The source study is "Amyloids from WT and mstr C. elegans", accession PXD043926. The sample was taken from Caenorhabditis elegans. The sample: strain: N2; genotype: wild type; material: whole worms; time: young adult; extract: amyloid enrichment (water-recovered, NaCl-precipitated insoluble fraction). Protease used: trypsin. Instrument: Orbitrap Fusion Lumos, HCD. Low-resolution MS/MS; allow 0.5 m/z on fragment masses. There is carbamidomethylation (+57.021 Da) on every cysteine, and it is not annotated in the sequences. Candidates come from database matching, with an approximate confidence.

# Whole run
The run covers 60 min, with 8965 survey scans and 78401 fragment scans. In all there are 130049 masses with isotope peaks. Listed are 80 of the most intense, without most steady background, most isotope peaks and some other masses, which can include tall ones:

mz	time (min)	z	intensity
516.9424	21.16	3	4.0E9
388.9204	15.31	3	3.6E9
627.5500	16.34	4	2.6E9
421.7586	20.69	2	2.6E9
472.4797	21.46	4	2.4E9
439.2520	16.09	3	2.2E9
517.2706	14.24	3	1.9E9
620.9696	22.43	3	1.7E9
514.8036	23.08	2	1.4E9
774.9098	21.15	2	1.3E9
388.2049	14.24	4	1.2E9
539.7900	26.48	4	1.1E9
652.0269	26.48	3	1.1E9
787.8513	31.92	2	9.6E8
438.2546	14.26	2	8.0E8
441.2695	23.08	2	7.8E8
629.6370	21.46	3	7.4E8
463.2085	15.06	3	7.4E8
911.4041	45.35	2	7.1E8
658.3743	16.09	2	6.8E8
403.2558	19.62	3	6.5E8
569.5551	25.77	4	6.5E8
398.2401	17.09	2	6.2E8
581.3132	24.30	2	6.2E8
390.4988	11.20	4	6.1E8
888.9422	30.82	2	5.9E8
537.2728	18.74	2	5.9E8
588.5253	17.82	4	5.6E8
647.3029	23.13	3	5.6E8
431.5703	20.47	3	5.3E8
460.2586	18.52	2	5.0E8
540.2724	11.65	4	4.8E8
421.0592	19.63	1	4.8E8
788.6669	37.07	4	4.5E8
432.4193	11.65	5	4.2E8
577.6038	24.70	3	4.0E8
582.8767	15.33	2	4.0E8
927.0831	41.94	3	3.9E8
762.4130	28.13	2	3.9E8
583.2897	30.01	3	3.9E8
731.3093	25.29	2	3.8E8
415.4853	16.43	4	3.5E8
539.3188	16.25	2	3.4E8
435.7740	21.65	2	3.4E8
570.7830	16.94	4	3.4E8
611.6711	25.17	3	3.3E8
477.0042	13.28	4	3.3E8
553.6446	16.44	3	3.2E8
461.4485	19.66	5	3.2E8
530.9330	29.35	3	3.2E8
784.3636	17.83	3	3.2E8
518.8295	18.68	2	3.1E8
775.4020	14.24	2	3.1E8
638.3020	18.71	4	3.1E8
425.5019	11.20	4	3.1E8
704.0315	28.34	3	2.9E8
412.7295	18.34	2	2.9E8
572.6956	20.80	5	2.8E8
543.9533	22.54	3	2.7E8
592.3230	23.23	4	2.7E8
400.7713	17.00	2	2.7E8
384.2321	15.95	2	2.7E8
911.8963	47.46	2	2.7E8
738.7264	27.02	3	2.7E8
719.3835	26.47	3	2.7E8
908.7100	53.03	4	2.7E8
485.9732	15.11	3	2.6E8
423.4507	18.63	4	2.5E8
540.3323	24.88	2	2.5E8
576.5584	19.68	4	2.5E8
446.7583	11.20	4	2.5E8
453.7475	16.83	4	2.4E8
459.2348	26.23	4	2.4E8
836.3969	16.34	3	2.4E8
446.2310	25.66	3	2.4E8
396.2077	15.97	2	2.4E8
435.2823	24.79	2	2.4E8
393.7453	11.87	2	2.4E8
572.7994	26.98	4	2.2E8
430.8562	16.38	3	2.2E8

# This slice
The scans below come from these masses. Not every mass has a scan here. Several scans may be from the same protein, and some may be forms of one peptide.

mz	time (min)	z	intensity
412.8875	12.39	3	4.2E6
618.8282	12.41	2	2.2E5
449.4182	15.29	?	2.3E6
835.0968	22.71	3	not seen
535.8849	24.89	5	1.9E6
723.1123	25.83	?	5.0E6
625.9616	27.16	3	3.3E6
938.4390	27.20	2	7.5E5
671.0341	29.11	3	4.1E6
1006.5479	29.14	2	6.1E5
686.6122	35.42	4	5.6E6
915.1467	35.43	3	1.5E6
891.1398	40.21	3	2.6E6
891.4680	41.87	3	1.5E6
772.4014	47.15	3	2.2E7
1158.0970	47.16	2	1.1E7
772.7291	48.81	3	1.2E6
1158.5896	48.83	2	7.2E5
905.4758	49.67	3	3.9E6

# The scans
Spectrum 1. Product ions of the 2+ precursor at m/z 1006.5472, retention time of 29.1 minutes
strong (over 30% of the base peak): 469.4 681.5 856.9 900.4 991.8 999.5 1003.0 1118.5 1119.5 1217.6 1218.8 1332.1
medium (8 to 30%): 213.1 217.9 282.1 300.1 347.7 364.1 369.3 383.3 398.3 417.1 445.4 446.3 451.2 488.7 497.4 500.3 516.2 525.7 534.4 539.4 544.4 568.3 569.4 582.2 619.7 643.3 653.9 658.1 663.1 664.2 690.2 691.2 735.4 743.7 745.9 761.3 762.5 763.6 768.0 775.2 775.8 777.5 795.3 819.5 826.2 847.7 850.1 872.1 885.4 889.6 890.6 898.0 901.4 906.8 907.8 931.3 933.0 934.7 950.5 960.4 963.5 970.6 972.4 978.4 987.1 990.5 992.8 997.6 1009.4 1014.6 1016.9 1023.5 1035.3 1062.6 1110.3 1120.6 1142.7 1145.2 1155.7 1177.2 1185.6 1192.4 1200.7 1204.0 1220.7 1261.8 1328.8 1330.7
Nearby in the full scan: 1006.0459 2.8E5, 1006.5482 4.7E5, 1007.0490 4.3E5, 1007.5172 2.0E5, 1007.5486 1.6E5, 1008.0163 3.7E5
Peptide: VISYFAIVGATQAASGKEAK at M+1, 0.99
From: Myosin-3 (myo-3, P12844)
Annotated peaks: 213.1 = b2; 282.1 = b3-H2O; 300.1 = b3; 681.5 = b6; 690.2 = y7; 761.3 = y8; 856.9 = y17^2; 900.4 = y18^2; 950.5 = b9; 972.4 = y10-H2O; 990.5 = y10; 1118.5 = y12; 1217.6 = y13; 1218.8 = y13 M+1; 1330.7 = y14

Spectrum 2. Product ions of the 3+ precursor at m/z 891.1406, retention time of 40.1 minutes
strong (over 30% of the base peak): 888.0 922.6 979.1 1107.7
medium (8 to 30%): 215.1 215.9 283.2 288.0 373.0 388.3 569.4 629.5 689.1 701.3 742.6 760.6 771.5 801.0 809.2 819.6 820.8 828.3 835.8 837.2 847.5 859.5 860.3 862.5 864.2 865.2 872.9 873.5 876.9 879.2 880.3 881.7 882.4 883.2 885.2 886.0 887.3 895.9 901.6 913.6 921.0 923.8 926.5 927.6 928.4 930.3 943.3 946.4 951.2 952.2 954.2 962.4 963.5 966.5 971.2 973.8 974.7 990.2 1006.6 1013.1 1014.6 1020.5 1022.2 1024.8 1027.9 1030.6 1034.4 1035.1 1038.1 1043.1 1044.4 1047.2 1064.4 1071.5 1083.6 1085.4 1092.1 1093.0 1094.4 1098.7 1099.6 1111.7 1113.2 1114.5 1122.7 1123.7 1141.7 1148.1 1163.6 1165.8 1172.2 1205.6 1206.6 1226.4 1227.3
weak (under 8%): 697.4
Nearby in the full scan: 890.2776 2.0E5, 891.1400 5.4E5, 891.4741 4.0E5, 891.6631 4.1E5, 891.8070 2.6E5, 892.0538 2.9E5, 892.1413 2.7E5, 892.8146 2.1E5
Peptide: GGTLEEQIVQTNPVLEAFGNAKTVR, 0.99
From: Myosin-3 (myo-3, P12844)
Annotated peaks: 697.4 = b7-H2O; 809.2 = y15^2; 828.3 = b8; 922.6 = y17^2; 963.5 = y9; 979.1 = y18^2; 1043.1 = y19^2; 1107.7 = y20^2; 1172.2 = y21^2; 1205.6 = y11; 1206.6 = y11 M+1

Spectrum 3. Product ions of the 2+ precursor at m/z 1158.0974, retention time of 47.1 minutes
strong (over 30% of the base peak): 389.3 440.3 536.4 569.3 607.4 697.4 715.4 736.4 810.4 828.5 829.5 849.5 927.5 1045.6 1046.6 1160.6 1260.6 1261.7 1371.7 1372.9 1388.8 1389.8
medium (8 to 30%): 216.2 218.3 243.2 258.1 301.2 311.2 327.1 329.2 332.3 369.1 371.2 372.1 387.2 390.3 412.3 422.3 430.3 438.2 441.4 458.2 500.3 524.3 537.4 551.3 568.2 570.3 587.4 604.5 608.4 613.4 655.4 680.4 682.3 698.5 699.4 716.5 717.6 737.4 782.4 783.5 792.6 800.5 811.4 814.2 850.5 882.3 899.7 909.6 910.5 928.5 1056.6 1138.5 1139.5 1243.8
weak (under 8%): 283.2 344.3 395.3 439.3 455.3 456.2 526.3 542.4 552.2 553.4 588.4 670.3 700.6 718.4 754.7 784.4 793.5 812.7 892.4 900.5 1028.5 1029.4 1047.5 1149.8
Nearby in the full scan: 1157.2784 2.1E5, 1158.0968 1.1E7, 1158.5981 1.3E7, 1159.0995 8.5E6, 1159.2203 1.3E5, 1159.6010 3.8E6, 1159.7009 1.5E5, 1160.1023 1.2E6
Relative to scan 2, this peptide measures about 356.22 Da lighter. Shared peaks include that scan's b8. Moved by the same mass: that scan's y9 to 607.4 (y6 here), y11 to 849.5 (y8 here).
Peptide: GGTLEEQIVQTNPVLEAFGNAK, 0.99
From: Myosin-3 (myo-3, P12844)
Annotated peaks: 216.2 = b3; 218.3 = y2; 301.2 = a4; 311.2 = b4-H2O; 329.2 = b4; 332.3 = y3; 371.2 = y4-H2O; 389.3 = y4; 390.3 = y4 M+1; 430.3 = a5; 440.3 = b5-H2O; 441.4 = b5-H2O M+1; 458.2 = b5; 536.4 = y5; 537.4 = y5 M+1; 569.3 = b6-H2O; 570.3 = b6-H2O M+1; 587.4 = b6; 588.4 = b6 M+1; 607.4 = y6; 608.4 = y6 M+1; 697.4 = b7-H2O; 698.5 = b7-H2O M+1; 715.4 = b7; 716.5 = b7 M+1; 736.4 = y7; 737.4 = y7 M+1; 800.5 = a8; 810.4 = b8-H2O; 828.5 = b8; 829.5 = b8 M+1; 849.5 = y8; 909.6 = b9-H2O; 927.5 = b9; 928.5 = b9 M+1; 1028.5 = y10-NH3; 1045.6 = y10; 1046.6 = y10 M+1; 1138.5 = b11-H2O; 1139.5 = b11-NH3; 1260.6 = y12; 1388.8 = y13

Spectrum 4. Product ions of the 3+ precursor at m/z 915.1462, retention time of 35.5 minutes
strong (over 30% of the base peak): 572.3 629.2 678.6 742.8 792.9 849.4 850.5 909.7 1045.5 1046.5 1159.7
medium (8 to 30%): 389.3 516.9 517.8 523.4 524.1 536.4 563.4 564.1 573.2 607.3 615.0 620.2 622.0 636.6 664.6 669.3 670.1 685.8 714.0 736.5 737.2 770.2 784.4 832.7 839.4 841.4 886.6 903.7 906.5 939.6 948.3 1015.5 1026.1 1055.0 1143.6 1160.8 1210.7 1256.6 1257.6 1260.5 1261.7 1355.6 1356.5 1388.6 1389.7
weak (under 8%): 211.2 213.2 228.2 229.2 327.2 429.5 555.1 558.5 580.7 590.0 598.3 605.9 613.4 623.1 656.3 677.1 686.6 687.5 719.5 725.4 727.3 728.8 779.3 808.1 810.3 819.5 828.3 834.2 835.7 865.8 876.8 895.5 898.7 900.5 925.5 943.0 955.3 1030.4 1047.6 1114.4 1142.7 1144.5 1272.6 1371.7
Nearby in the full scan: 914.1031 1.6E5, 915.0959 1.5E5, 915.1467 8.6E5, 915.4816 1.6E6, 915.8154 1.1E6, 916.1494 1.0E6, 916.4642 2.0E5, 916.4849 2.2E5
Against scan 3, this peptide measures about 428.24 Da heavier. Shared peaks include that scan's y4, y5, y6, y7, y8, y10, y12 and y13. Moved by the same mass: that scan's b5 to 886.6 (b9 here), b6 to 1015.5 (b10 here), b7 to 1143.6 (b11 here), b8 to 1256.6 (b12 here), b9 to 1355.6 (b13 here).
Peptide: DGKKGGTLEEQIVQTNPVLEAFGNAK, 0.99
From: Myosin-3 (myo-3, P12844)
Annotated peaks: 389.3 = y4; 536.4 = y5; 572.3 = b11^2; 607.3 = y6; 629.2 = b12^2; 669.3 = b13-H2O^2; 670.1 = b19^3 or b13-NH3^2; 678.6 = b13^2; 736.5 = y7; 742.8 = b14^2; 792.9 = b15^2; 849.4 = y8; 886.6 = b9; 948.3 = y9 or b18^2; 1015.5 = b10; 1045.5 = y10; 1046.5 = y10 M+1; 1143.6 = b11; 1144.5 = b11 M+1; 1159.7 = y11; 1160.8 = y11 M+1; 1256.6 = b12; 1257.6 = b12 M+1; 1260.5 = y12; 1261.7 = y12 M+1; 1355.6 = b13; 1388.6 = y13

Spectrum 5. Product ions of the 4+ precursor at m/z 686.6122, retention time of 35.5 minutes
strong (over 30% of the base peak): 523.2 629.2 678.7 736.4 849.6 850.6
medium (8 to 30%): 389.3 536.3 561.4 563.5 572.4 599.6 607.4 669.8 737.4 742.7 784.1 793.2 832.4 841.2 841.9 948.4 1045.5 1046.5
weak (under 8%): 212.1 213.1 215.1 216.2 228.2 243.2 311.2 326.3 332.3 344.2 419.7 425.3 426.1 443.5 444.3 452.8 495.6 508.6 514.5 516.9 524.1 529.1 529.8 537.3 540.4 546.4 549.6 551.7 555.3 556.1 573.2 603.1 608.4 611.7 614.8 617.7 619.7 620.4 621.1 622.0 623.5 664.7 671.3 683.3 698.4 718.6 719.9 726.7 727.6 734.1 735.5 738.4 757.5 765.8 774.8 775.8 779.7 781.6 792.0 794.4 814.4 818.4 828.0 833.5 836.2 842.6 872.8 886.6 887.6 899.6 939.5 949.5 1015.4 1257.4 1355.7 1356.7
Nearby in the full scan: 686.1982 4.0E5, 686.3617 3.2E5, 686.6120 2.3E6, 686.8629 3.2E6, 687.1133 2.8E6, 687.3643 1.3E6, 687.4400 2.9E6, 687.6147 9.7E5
The same neutral mass as scan 4, at another charge and at about the same time. Shared peaks include that scan's b14^2, b15^2, y4, y5, y6, y7, y8 and y10.
Peptide: DGKKGGTLEEQIVQTNPVLEAFGNAK, 0.99
From: Myosin-3 (myo-3, P12844)
Annotated peaks: 332.3 = y3; 389.3 = y4; 523.2 = y10^2 or b15-H2O^3; 536.3 = y5; 537.3 = y5 M+1; 563.5 = b11-H2O^2; 572.4 = b11^2; 599.6 = b17^3; 607.4 = y6; 608.4 = y6 M+1; 629.2 = b12^2; 669.8 = b13-H2O^2 or b13-NH3^2; 678.7 = b13^2; 736.4 = y7; 737.4 = y7 M+1; 742.7 = b14^2; 757.5 = b8; 784.1 = b15-H2O^2; 793.2 = b15^2; 832.4 = y8-NH3; 833.5 = y8-NH3 M+1; 841.2 = b16-H2O^2; 849.6 = y8; 886.6 = b9; 948.4 = y9 or b18^2; 1045.5 = y10; 1046.5 = y10 M+1; 1355.7 = b13; 1356.7 = b13 M+1

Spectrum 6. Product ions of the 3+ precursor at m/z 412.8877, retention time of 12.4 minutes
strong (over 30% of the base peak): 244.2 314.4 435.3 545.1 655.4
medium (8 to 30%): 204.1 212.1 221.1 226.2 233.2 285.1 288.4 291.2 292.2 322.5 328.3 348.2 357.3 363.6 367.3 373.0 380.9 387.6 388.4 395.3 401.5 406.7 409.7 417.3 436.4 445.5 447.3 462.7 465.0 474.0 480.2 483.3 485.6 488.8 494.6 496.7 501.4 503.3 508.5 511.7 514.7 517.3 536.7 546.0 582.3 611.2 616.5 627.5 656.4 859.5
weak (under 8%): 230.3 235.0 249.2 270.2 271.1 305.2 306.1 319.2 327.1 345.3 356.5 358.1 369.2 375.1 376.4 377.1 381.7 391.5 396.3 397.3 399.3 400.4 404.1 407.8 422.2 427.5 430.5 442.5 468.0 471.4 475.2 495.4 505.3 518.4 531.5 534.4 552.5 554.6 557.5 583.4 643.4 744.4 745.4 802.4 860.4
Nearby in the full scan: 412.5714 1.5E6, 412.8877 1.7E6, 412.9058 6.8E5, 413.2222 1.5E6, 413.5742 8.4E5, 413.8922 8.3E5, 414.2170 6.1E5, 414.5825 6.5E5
Peptide: FIRTHFSGSGK, 0.99
From: Myosin-3 (myo-3, P12844)
Annotated peaks: 204.1 = y2; 233.2 = a2; 291.2 = y3; 328.3 = b5^2; 348.2 = y4; 417.3 = b3; 435.3 = y5; 436.4 = y5 M+1; 445.5 = b7^2; 474.0 = b8^2; 488.8 = y9^2; 517.3 = b9^2; 545.1 = y10^2; 582.3 = y6; 583.4 = y6 M+1; 655.4 = b5; 656.4 = b5 M+1; 802.4 = b6

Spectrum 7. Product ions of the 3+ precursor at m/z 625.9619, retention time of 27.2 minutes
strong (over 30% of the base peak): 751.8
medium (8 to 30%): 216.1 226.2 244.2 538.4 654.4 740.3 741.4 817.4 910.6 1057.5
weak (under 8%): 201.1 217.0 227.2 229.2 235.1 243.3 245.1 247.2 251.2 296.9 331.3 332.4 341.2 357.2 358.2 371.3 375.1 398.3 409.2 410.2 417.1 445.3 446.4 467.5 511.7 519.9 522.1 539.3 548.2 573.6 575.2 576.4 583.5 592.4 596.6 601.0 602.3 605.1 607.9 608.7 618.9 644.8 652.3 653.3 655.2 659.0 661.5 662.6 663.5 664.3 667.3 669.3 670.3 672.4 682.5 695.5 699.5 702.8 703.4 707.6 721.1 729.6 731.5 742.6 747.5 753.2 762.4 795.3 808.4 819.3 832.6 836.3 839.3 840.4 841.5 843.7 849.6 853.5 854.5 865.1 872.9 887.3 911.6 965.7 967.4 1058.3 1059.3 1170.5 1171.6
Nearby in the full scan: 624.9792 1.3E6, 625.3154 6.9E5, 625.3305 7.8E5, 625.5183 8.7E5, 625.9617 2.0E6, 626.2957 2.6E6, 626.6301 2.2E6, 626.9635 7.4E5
Peptide: NEMPPHLFAVSDEAYR, 0.99
From: Myosin-3 (myo-3, P12844)
Annotated peaks: 216.1 = a2; 226.2 = b2-H2O; 244.2 = b2; 375.1 = b3; 409.2 = y3; 538.4 = y4; 653.3 = y5; 654.4 = y11^2; 740.3 = y6; 741.4 = y6 M+1; 751.8 = y13^2; 817.4 = y14^2; 819.3 = b7; 839.3 = y7; 840.4 = y7 M+1; 1057.5 = y9; 1058.3 = y9 M+1; 1170.5 = y10; 1171.6 = y10 M+1

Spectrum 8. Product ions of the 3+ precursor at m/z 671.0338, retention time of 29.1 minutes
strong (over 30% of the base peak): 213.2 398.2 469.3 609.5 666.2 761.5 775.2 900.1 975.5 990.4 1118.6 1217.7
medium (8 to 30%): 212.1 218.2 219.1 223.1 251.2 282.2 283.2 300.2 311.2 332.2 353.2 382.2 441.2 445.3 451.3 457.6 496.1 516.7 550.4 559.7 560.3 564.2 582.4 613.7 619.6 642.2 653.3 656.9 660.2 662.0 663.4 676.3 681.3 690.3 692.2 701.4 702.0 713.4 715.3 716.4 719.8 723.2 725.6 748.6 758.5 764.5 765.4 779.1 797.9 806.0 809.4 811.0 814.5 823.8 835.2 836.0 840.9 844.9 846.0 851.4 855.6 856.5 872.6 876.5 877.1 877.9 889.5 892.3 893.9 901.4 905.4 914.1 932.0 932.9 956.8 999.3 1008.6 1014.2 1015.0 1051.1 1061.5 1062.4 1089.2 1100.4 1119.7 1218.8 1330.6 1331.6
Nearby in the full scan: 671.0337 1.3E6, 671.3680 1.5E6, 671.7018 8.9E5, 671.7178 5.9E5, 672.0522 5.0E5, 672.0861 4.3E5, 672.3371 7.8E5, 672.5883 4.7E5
Peptide: VISYFAIVGATQAASGKEAK, 0.99
From: Myosin-3 (myo-3, P12844)
Annotated peaks: 213.2 = b2; 218.2 = y2; 282.2 = b3-H2O; 300.2 = b3; 445.3 = b4-H2O or y9^2; 609.5 = y13^2; 663.4 = b6-H2O; 666.2 = y14^2; 681.3 = b6; 690.3 = y7; 701.4 = y15^2; 761.5 = y8; 775.2 = y16^2; 856.5 = y17^2; 889.5 = y9; 900.1 = y18^2; 956.8 = y19^2; 990.4 = y10; 1061.5 = y11; 1062.4 = y11 M+1; 1118.6 = y12; 1119.7 = y12 M+1; 1217.7 = y13; 1218.8 = y13 M+1

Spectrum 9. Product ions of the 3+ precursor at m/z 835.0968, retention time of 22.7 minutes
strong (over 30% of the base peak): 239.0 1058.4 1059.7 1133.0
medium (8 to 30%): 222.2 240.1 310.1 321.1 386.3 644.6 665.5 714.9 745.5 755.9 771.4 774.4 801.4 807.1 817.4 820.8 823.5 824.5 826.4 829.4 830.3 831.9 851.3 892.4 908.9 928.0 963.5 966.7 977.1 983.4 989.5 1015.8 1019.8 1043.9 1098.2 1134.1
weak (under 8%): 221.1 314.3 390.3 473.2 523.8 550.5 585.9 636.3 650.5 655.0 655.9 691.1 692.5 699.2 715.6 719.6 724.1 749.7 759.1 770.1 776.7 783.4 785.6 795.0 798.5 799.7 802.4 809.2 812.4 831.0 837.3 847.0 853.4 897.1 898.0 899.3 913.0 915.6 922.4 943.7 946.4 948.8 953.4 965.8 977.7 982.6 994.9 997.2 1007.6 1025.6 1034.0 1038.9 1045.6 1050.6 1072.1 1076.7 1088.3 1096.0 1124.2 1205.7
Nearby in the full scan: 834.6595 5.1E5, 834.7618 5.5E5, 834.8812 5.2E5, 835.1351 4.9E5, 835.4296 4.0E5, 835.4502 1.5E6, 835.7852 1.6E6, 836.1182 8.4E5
Peptide: THFSGSGKLAGGDIEHYLLEKSR at M+1, 0.99
From: Myosin-3 (myo-3, P12844)
Annotated peaks: 239.0 = b2; 386.3 = b3; 644.6 = y10^2; 745.5 = y6; 759.1 = y13^2; 801.4 = y22^3; 851.3 = y15^2; 908.9 = y7; 943.7 = y17^2; 1015.8 = y19^2; 1043.9 = b11; 1133.0 = y21^2

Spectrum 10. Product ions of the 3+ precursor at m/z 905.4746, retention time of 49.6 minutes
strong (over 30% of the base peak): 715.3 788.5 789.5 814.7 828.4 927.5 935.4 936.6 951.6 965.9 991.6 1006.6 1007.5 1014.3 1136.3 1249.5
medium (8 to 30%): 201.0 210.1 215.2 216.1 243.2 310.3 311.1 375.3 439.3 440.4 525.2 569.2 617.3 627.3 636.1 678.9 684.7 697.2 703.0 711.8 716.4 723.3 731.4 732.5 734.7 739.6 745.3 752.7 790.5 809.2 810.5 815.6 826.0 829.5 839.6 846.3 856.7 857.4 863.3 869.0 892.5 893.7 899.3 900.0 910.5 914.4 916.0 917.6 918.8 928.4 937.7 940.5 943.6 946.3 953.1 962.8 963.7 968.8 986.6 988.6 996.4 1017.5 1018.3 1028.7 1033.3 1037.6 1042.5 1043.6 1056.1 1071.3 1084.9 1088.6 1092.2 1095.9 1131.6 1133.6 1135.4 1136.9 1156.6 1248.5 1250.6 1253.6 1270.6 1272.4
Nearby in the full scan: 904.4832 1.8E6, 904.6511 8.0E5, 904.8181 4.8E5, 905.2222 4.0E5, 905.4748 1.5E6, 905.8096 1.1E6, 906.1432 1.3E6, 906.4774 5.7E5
Compared with scan 3, the neutral mass is about 399.22 Da heavier. Shared peaks include scan 3's b3, b7, b8 and b9. Moved by the same mass: that scan's y2 to 617.3 (y5 here), y3 to 731.4 (y6 here), y4 to 788.5 (y7 here), y5 to 935.4 (y8 here), y6 to 1006.6 (y9 here).
Peptide: GGTLEEQIVQTNPVLEAFGNAK[Carbamyl]TVR, 0.90
From: Myosin-3 (myo-3, P12844)
Annotated peaks: 216.1 = b3; 375.3 = y3; 617.3 = y5; 636.1 = b12^2; 715.3 = b7; 716.4 = b7 M+1; 731.4 = y6; 788.5 = y7; 828.4 = b8; 927.5 = b9; 928.4 = b9 M+1; 935.4 = y8; 936.6 = y8 M+1; 1006.6 = y9; 1007.5 = y9 M+1; 1156.6 = b11; 1270.6 = b12

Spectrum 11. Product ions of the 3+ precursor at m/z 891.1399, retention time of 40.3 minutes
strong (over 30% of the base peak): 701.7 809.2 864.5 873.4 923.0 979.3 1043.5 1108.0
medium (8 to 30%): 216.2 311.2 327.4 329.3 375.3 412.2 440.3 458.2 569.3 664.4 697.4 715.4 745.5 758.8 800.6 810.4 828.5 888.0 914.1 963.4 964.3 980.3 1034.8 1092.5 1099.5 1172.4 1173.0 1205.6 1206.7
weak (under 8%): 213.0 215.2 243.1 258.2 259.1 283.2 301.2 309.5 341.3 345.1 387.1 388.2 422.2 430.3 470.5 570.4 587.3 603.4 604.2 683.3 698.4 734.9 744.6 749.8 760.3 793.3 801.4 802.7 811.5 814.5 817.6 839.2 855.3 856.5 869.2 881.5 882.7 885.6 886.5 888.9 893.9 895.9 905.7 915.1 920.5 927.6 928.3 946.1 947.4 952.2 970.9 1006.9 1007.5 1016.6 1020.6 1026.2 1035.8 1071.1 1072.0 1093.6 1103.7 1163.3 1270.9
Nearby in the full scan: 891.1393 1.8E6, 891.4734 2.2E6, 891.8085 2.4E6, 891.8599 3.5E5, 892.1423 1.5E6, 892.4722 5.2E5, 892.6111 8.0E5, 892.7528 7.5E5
The same precursor as scan 2 and at about the same time. The peaks in common include scan 2's y9, y11, y15^2, y17^2, y18^2, y19^2, y20^2 and y21^2.
Peptide: GGTLEEQIVQTNPVLEAFGNAKTVR, 0.99
From: Myosin-3 (myo-3, P12844)
Annotated peaks: 216.2 = b3; 311.2 = b4-H2O; 329.3 = b4; 375.3 = y3; 440.3 = b5-H2O; 458.2 = b5; 569.3 = b6-H2O; 570.4 = b6-H2O M+1; 587.3 = b6; 697.4 = b7-H2O; 701.7 = y13^2; 715.4 = b7; 745.5 = y7; 758.8 = y14^2; 809.2 = y15^2; 828.5 = b8; 873.4 = y16^2; 923.0 = y17^2; 927.6 = b9; 963.4 = y9; 964.3 = y9 M+1; 979.3 = y18^2; 1043.5 = y19^2; 1092.5 = y10; 1093.6 = y10 M+1; 1108.0 = y20^2; 1172.4 = y21^2; 1205.6 = y11; 1206.7 = y11 M+1

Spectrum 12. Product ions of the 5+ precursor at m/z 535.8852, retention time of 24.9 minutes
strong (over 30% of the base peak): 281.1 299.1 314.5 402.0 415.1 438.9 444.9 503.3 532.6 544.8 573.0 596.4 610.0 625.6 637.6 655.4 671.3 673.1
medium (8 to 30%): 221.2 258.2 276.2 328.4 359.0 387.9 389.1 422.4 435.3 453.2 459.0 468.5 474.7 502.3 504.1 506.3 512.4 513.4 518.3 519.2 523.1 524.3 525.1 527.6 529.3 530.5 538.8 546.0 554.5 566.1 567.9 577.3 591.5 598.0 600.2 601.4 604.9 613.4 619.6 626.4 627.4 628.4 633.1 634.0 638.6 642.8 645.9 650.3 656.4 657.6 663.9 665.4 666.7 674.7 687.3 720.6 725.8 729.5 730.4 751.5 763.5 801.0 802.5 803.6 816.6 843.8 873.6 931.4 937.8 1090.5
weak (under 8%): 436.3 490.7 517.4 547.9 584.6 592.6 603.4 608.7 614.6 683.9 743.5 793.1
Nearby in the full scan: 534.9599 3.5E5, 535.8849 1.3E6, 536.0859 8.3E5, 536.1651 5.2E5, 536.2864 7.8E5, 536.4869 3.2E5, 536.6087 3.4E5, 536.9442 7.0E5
Against scan 6, the neutral mass is about 1438.75 Da heavier. Shared peaks include scan 6's b5, b5^2 and b9^2.
Peptide: FIRTHFSGSGKLAGGDIEHYLLEK, 0.99
From: Myosin-3 (myo-3, P12844)
Annotated peaks: 258.2 = y2-H2O; 276.2 = y2; 328.4 = b5^2; 402.0 = b6^2 or y6^2; 444.9 = b12^3; 502.3 = y4; 517.4 = b9^2; 518.3 = b4; 532.6 = precursor-H2O^5; 544.8 = b16^3; 596.4 = y17^3; 608.7 = y10^2; 610.0 = b11^2; 625.6 = y18^3 or b18^3; 637.6 = y11^2; 655.4 = b5; 656.4 = b5 M+1; 665.4 = y5; 666.7 = b12^2; 671.3 = b19^3; 673.1 = y12^2; 729.5 = y13^2; 802.5 = y6 or b6; 816.6 = b16^2; 931.4 = y7; 937.8 = y18^2 or b18^2; 1090.5 = b10

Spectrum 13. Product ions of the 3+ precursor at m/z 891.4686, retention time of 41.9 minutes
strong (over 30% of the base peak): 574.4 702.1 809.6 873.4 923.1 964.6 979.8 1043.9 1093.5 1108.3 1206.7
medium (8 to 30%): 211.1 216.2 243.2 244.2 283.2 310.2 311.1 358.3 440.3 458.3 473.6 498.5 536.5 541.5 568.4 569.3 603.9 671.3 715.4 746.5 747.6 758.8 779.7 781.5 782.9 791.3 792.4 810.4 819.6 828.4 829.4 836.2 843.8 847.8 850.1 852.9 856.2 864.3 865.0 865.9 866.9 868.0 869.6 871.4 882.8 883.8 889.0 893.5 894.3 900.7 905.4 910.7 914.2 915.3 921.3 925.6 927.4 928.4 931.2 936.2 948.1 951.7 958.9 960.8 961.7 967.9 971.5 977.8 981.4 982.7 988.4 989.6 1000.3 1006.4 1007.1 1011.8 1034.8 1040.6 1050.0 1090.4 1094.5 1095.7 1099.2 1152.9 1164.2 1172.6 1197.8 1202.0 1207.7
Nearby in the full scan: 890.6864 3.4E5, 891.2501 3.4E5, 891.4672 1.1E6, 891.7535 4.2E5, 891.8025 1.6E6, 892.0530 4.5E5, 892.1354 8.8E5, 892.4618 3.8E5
Compared with scan 2, the neutral mass is about 0.98 Da heavier. The peaks in common include that scan's b8, y15^2 and y21^2.
Peptide: GGTLEEQIVQTNPVLEAFGN[Deamidated]AKTVR, 0.95
From: Myosin-3 (myo-3, P12844)
Annotated peaks: 216.2 = b3; 440.3 = b5-H2O; 458.3 = b5; 574.4 = y5; 702.1 = y13^2; 715.4 = b7; 746.5 = y7; 809.6 = y15^2; 828.4 = b8; 829.4 = b8 M+1; 873.4 = y16^2; 893.5 = y8; 923.1 = y17^2; 964.6 = y9; 979.8 = y18^2; 1043.9 = y19^2; 1093.5 = y10; 1094.5 = y10 M+1; 1108.3 = y20^2; 1172.6 = y21^2; 1206.7 = y11; 1207.7 = y11 M+1

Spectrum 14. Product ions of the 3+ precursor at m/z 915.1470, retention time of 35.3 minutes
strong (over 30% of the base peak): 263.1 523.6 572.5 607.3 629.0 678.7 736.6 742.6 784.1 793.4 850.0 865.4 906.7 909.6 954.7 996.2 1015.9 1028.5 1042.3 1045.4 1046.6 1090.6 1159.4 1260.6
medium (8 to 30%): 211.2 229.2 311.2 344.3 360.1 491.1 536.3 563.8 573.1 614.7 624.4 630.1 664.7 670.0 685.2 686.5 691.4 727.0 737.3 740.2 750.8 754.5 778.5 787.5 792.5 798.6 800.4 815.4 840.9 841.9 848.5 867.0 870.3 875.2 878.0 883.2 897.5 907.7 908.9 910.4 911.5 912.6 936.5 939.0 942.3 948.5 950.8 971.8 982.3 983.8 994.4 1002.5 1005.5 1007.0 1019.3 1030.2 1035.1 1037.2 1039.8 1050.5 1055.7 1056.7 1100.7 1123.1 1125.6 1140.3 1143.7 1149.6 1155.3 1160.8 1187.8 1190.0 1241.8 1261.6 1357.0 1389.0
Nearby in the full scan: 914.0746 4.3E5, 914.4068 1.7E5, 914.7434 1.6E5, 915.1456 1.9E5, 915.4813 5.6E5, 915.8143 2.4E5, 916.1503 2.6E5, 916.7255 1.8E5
The same neutral mass as scan 5, at another charge and at about the same time. Recurring here: that scan's b11^2, b12^2, b13^2, b14^2, b15^2, y5, y6 and y10.
Peptide: DGKKGGTLEEQIVQTNPVLEAFGNAK, 0.99
From: Myosin-3 (myo-3, P12844)
Annotated peaks: 536.3 = y5; 572.5 = b11^2; 607.3 = y6; 629.0 = b12^2; 678.7 = b13^2; 742.6 = b14^2; 793.4 = b15^2; 850.0 = b16^2; 865.4 = y16^2; 948.5 = y9; 1045.4 = y10; 1050.5 = y19^2; 1125.6 = b11-H2O; 1143.7 = b11; 1159.4 = y11; 1260.6 = y12; 1261.6 = y12 M+1

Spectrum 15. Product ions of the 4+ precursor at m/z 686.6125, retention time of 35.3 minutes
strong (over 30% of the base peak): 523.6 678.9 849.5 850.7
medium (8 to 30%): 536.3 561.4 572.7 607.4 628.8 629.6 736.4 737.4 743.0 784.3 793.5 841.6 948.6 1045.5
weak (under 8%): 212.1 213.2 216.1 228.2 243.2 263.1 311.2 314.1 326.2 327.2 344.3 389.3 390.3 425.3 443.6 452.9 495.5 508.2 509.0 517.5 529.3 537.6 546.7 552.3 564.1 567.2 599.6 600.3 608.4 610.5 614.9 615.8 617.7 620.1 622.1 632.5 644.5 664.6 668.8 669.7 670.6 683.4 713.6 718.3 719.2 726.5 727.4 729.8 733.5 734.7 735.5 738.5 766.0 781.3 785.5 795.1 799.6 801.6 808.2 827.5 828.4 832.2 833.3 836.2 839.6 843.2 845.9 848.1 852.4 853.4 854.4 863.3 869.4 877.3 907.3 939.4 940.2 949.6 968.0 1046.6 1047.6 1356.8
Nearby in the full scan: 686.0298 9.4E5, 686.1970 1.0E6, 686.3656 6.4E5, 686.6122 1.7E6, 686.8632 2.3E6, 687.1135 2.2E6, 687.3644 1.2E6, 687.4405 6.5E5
The same precursor as scan 5 and at about the same time. Recurring here: that scan's b12^2, b13^2, y4, y5, y6, y7, y8 and y10.
Peptide: DGKKGGTLEEQIVQTNPVLEAFGNAK, 0.99
From: Myosin-3 (myo-3, P12844)
Annotated peaks: 389.3 = y4; 390.3 = y4 M+1; 523.6 = y10^2; 536.3 = y5; 572.7 = b11^2; 607.4 = y6; 608.4 = y6 M+1; 628.8 = b12^2; 644.5 = b7; 678.9 = b13^2; 736.4 = y7; 737.4 = y7 M+1; 784.3 = b15-H2O^2 or b15-NH3^2; 849.5 = y8; 948.6 = y9; 949.6 = y9 M+1; 1045.5 = y10; 1046.6 = y10 M+1

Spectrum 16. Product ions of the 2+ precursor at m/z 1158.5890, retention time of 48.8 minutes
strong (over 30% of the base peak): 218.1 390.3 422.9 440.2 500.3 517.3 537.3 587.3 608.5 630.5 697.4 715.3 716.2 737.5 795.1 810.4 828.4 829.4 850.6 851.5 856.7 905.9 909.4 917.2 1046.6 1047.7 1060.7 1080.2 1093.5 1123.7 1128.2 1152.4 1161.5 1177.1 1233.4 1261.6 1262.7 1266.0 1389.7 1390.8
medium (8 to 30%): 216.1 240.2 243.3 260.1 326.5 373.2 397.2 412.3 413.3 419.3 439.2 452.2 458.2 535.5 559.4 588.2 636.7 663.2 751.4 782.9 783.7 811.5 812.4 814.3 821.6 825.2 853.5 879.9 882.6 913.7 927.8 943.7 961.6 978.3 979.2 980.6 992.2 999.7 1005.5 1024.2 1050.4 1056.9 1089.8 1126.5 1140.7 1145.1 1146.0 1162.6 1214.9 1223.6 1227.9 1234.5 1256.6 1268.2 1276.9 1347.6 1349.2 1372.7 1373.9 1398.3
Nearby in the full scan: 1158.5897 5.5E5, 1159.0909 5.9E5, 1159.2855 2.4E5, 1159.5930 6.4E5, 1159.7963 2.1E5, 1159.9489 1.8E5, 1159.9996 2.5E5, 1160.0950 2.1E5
Relative to scan 3, this peptide measures about 0.98 Da heavier. Recurring here: scan 3's b3, b5, b6, b7, b8 and y2.
Peptide: GGTLEEQIVQTNPVLEAFGN[Deamidated]AK, 0.98
From: Myosin-3 (myo-3, P12844)
Annotated peaks: 216.1 = b3; 218.1 = y2; 373.2 = y4-NH3; 390.3 = y4; 440.2 = b5-H2O; 458.2 = b5; 537.3 = y5; 587.3 = b6; 608.5 = y6; 697.4 = b7-H2O; 715.3 = b7; 810.4 = b8-H2O; 828.4 = b8; 850.6 = y8; 909.4 = b9-H2O; 1046.6 = y10; 1261.6 = y12; 1372.7 = y13-NH3; 1389.7 = y13

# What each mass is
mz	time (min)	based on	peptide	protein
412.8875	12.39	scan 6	FIRTHFSGSGK	myo-3
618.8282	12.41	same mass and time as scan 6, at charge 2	FIRTHFSGSGK	myo-3
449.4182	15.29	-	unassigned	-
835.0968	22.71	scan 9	THFSGSGKLAGGDIEHYLLEKSR at M+1	myo-3
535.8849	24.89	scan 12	FIRTHFSGSGKLAGGDIEHYLLEK	myo-3
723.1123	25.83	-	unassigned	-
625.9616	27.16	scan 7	NEMPPHLFAVSDEAYR	myo-3
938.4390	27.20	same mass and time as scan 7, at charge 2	NEMPPHLFAVSDEAYR	myo-3
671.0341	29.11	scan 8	VISYFAIVGATQAASGKEAK	myo-3
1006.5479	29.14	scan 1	VISYFAIVGATQAASGKEAK at M+1	myo-3
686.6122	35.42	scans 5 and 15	DGKKGGTLEEQIVQTNPVLEAFGNAK	myo-3
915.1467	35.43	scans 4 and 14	DGKKGGTLEEQIVQTNPVLEAFGNAK	myo-3
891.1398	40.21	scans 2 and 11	GGTLEEQIVQTNPVLEAFGNAKTVR	myo-3
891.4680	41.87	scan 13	GGTLEEQIVQTNPVLEAFGN[Deamidated]AKTVR	myo-3
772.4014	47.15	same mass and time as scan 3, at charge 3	GGTLEEQIVQTNPVLEAFGNAK	myo-3
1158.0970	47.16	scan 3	GGTLEEQIVQTNPVLEAFGNAK	myo-3
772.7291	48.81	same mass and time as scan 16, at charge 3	GGTLEEQIVQTNPVLEAFGN[Deamidated]AK	myo-3
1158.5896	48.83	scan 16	GGTLEEQIVQTNPVLEAFGN[Deamidated]AK	myo-3
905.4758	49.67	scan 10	GGTLEEQIVQTNPVLEAFGNAK[Carbamyl]TVR	myo-3

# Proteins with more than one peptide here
- Scans 1, 2, 3, 4, 5, 6, 7, 8, 9, 10, 11, 12, 13, 14, 15 and 16: 8 peptides of Myosin-3 (myo-3, P12844). These scans cover residues 149-164, 192-240 and 250-275 of its 1969 residues.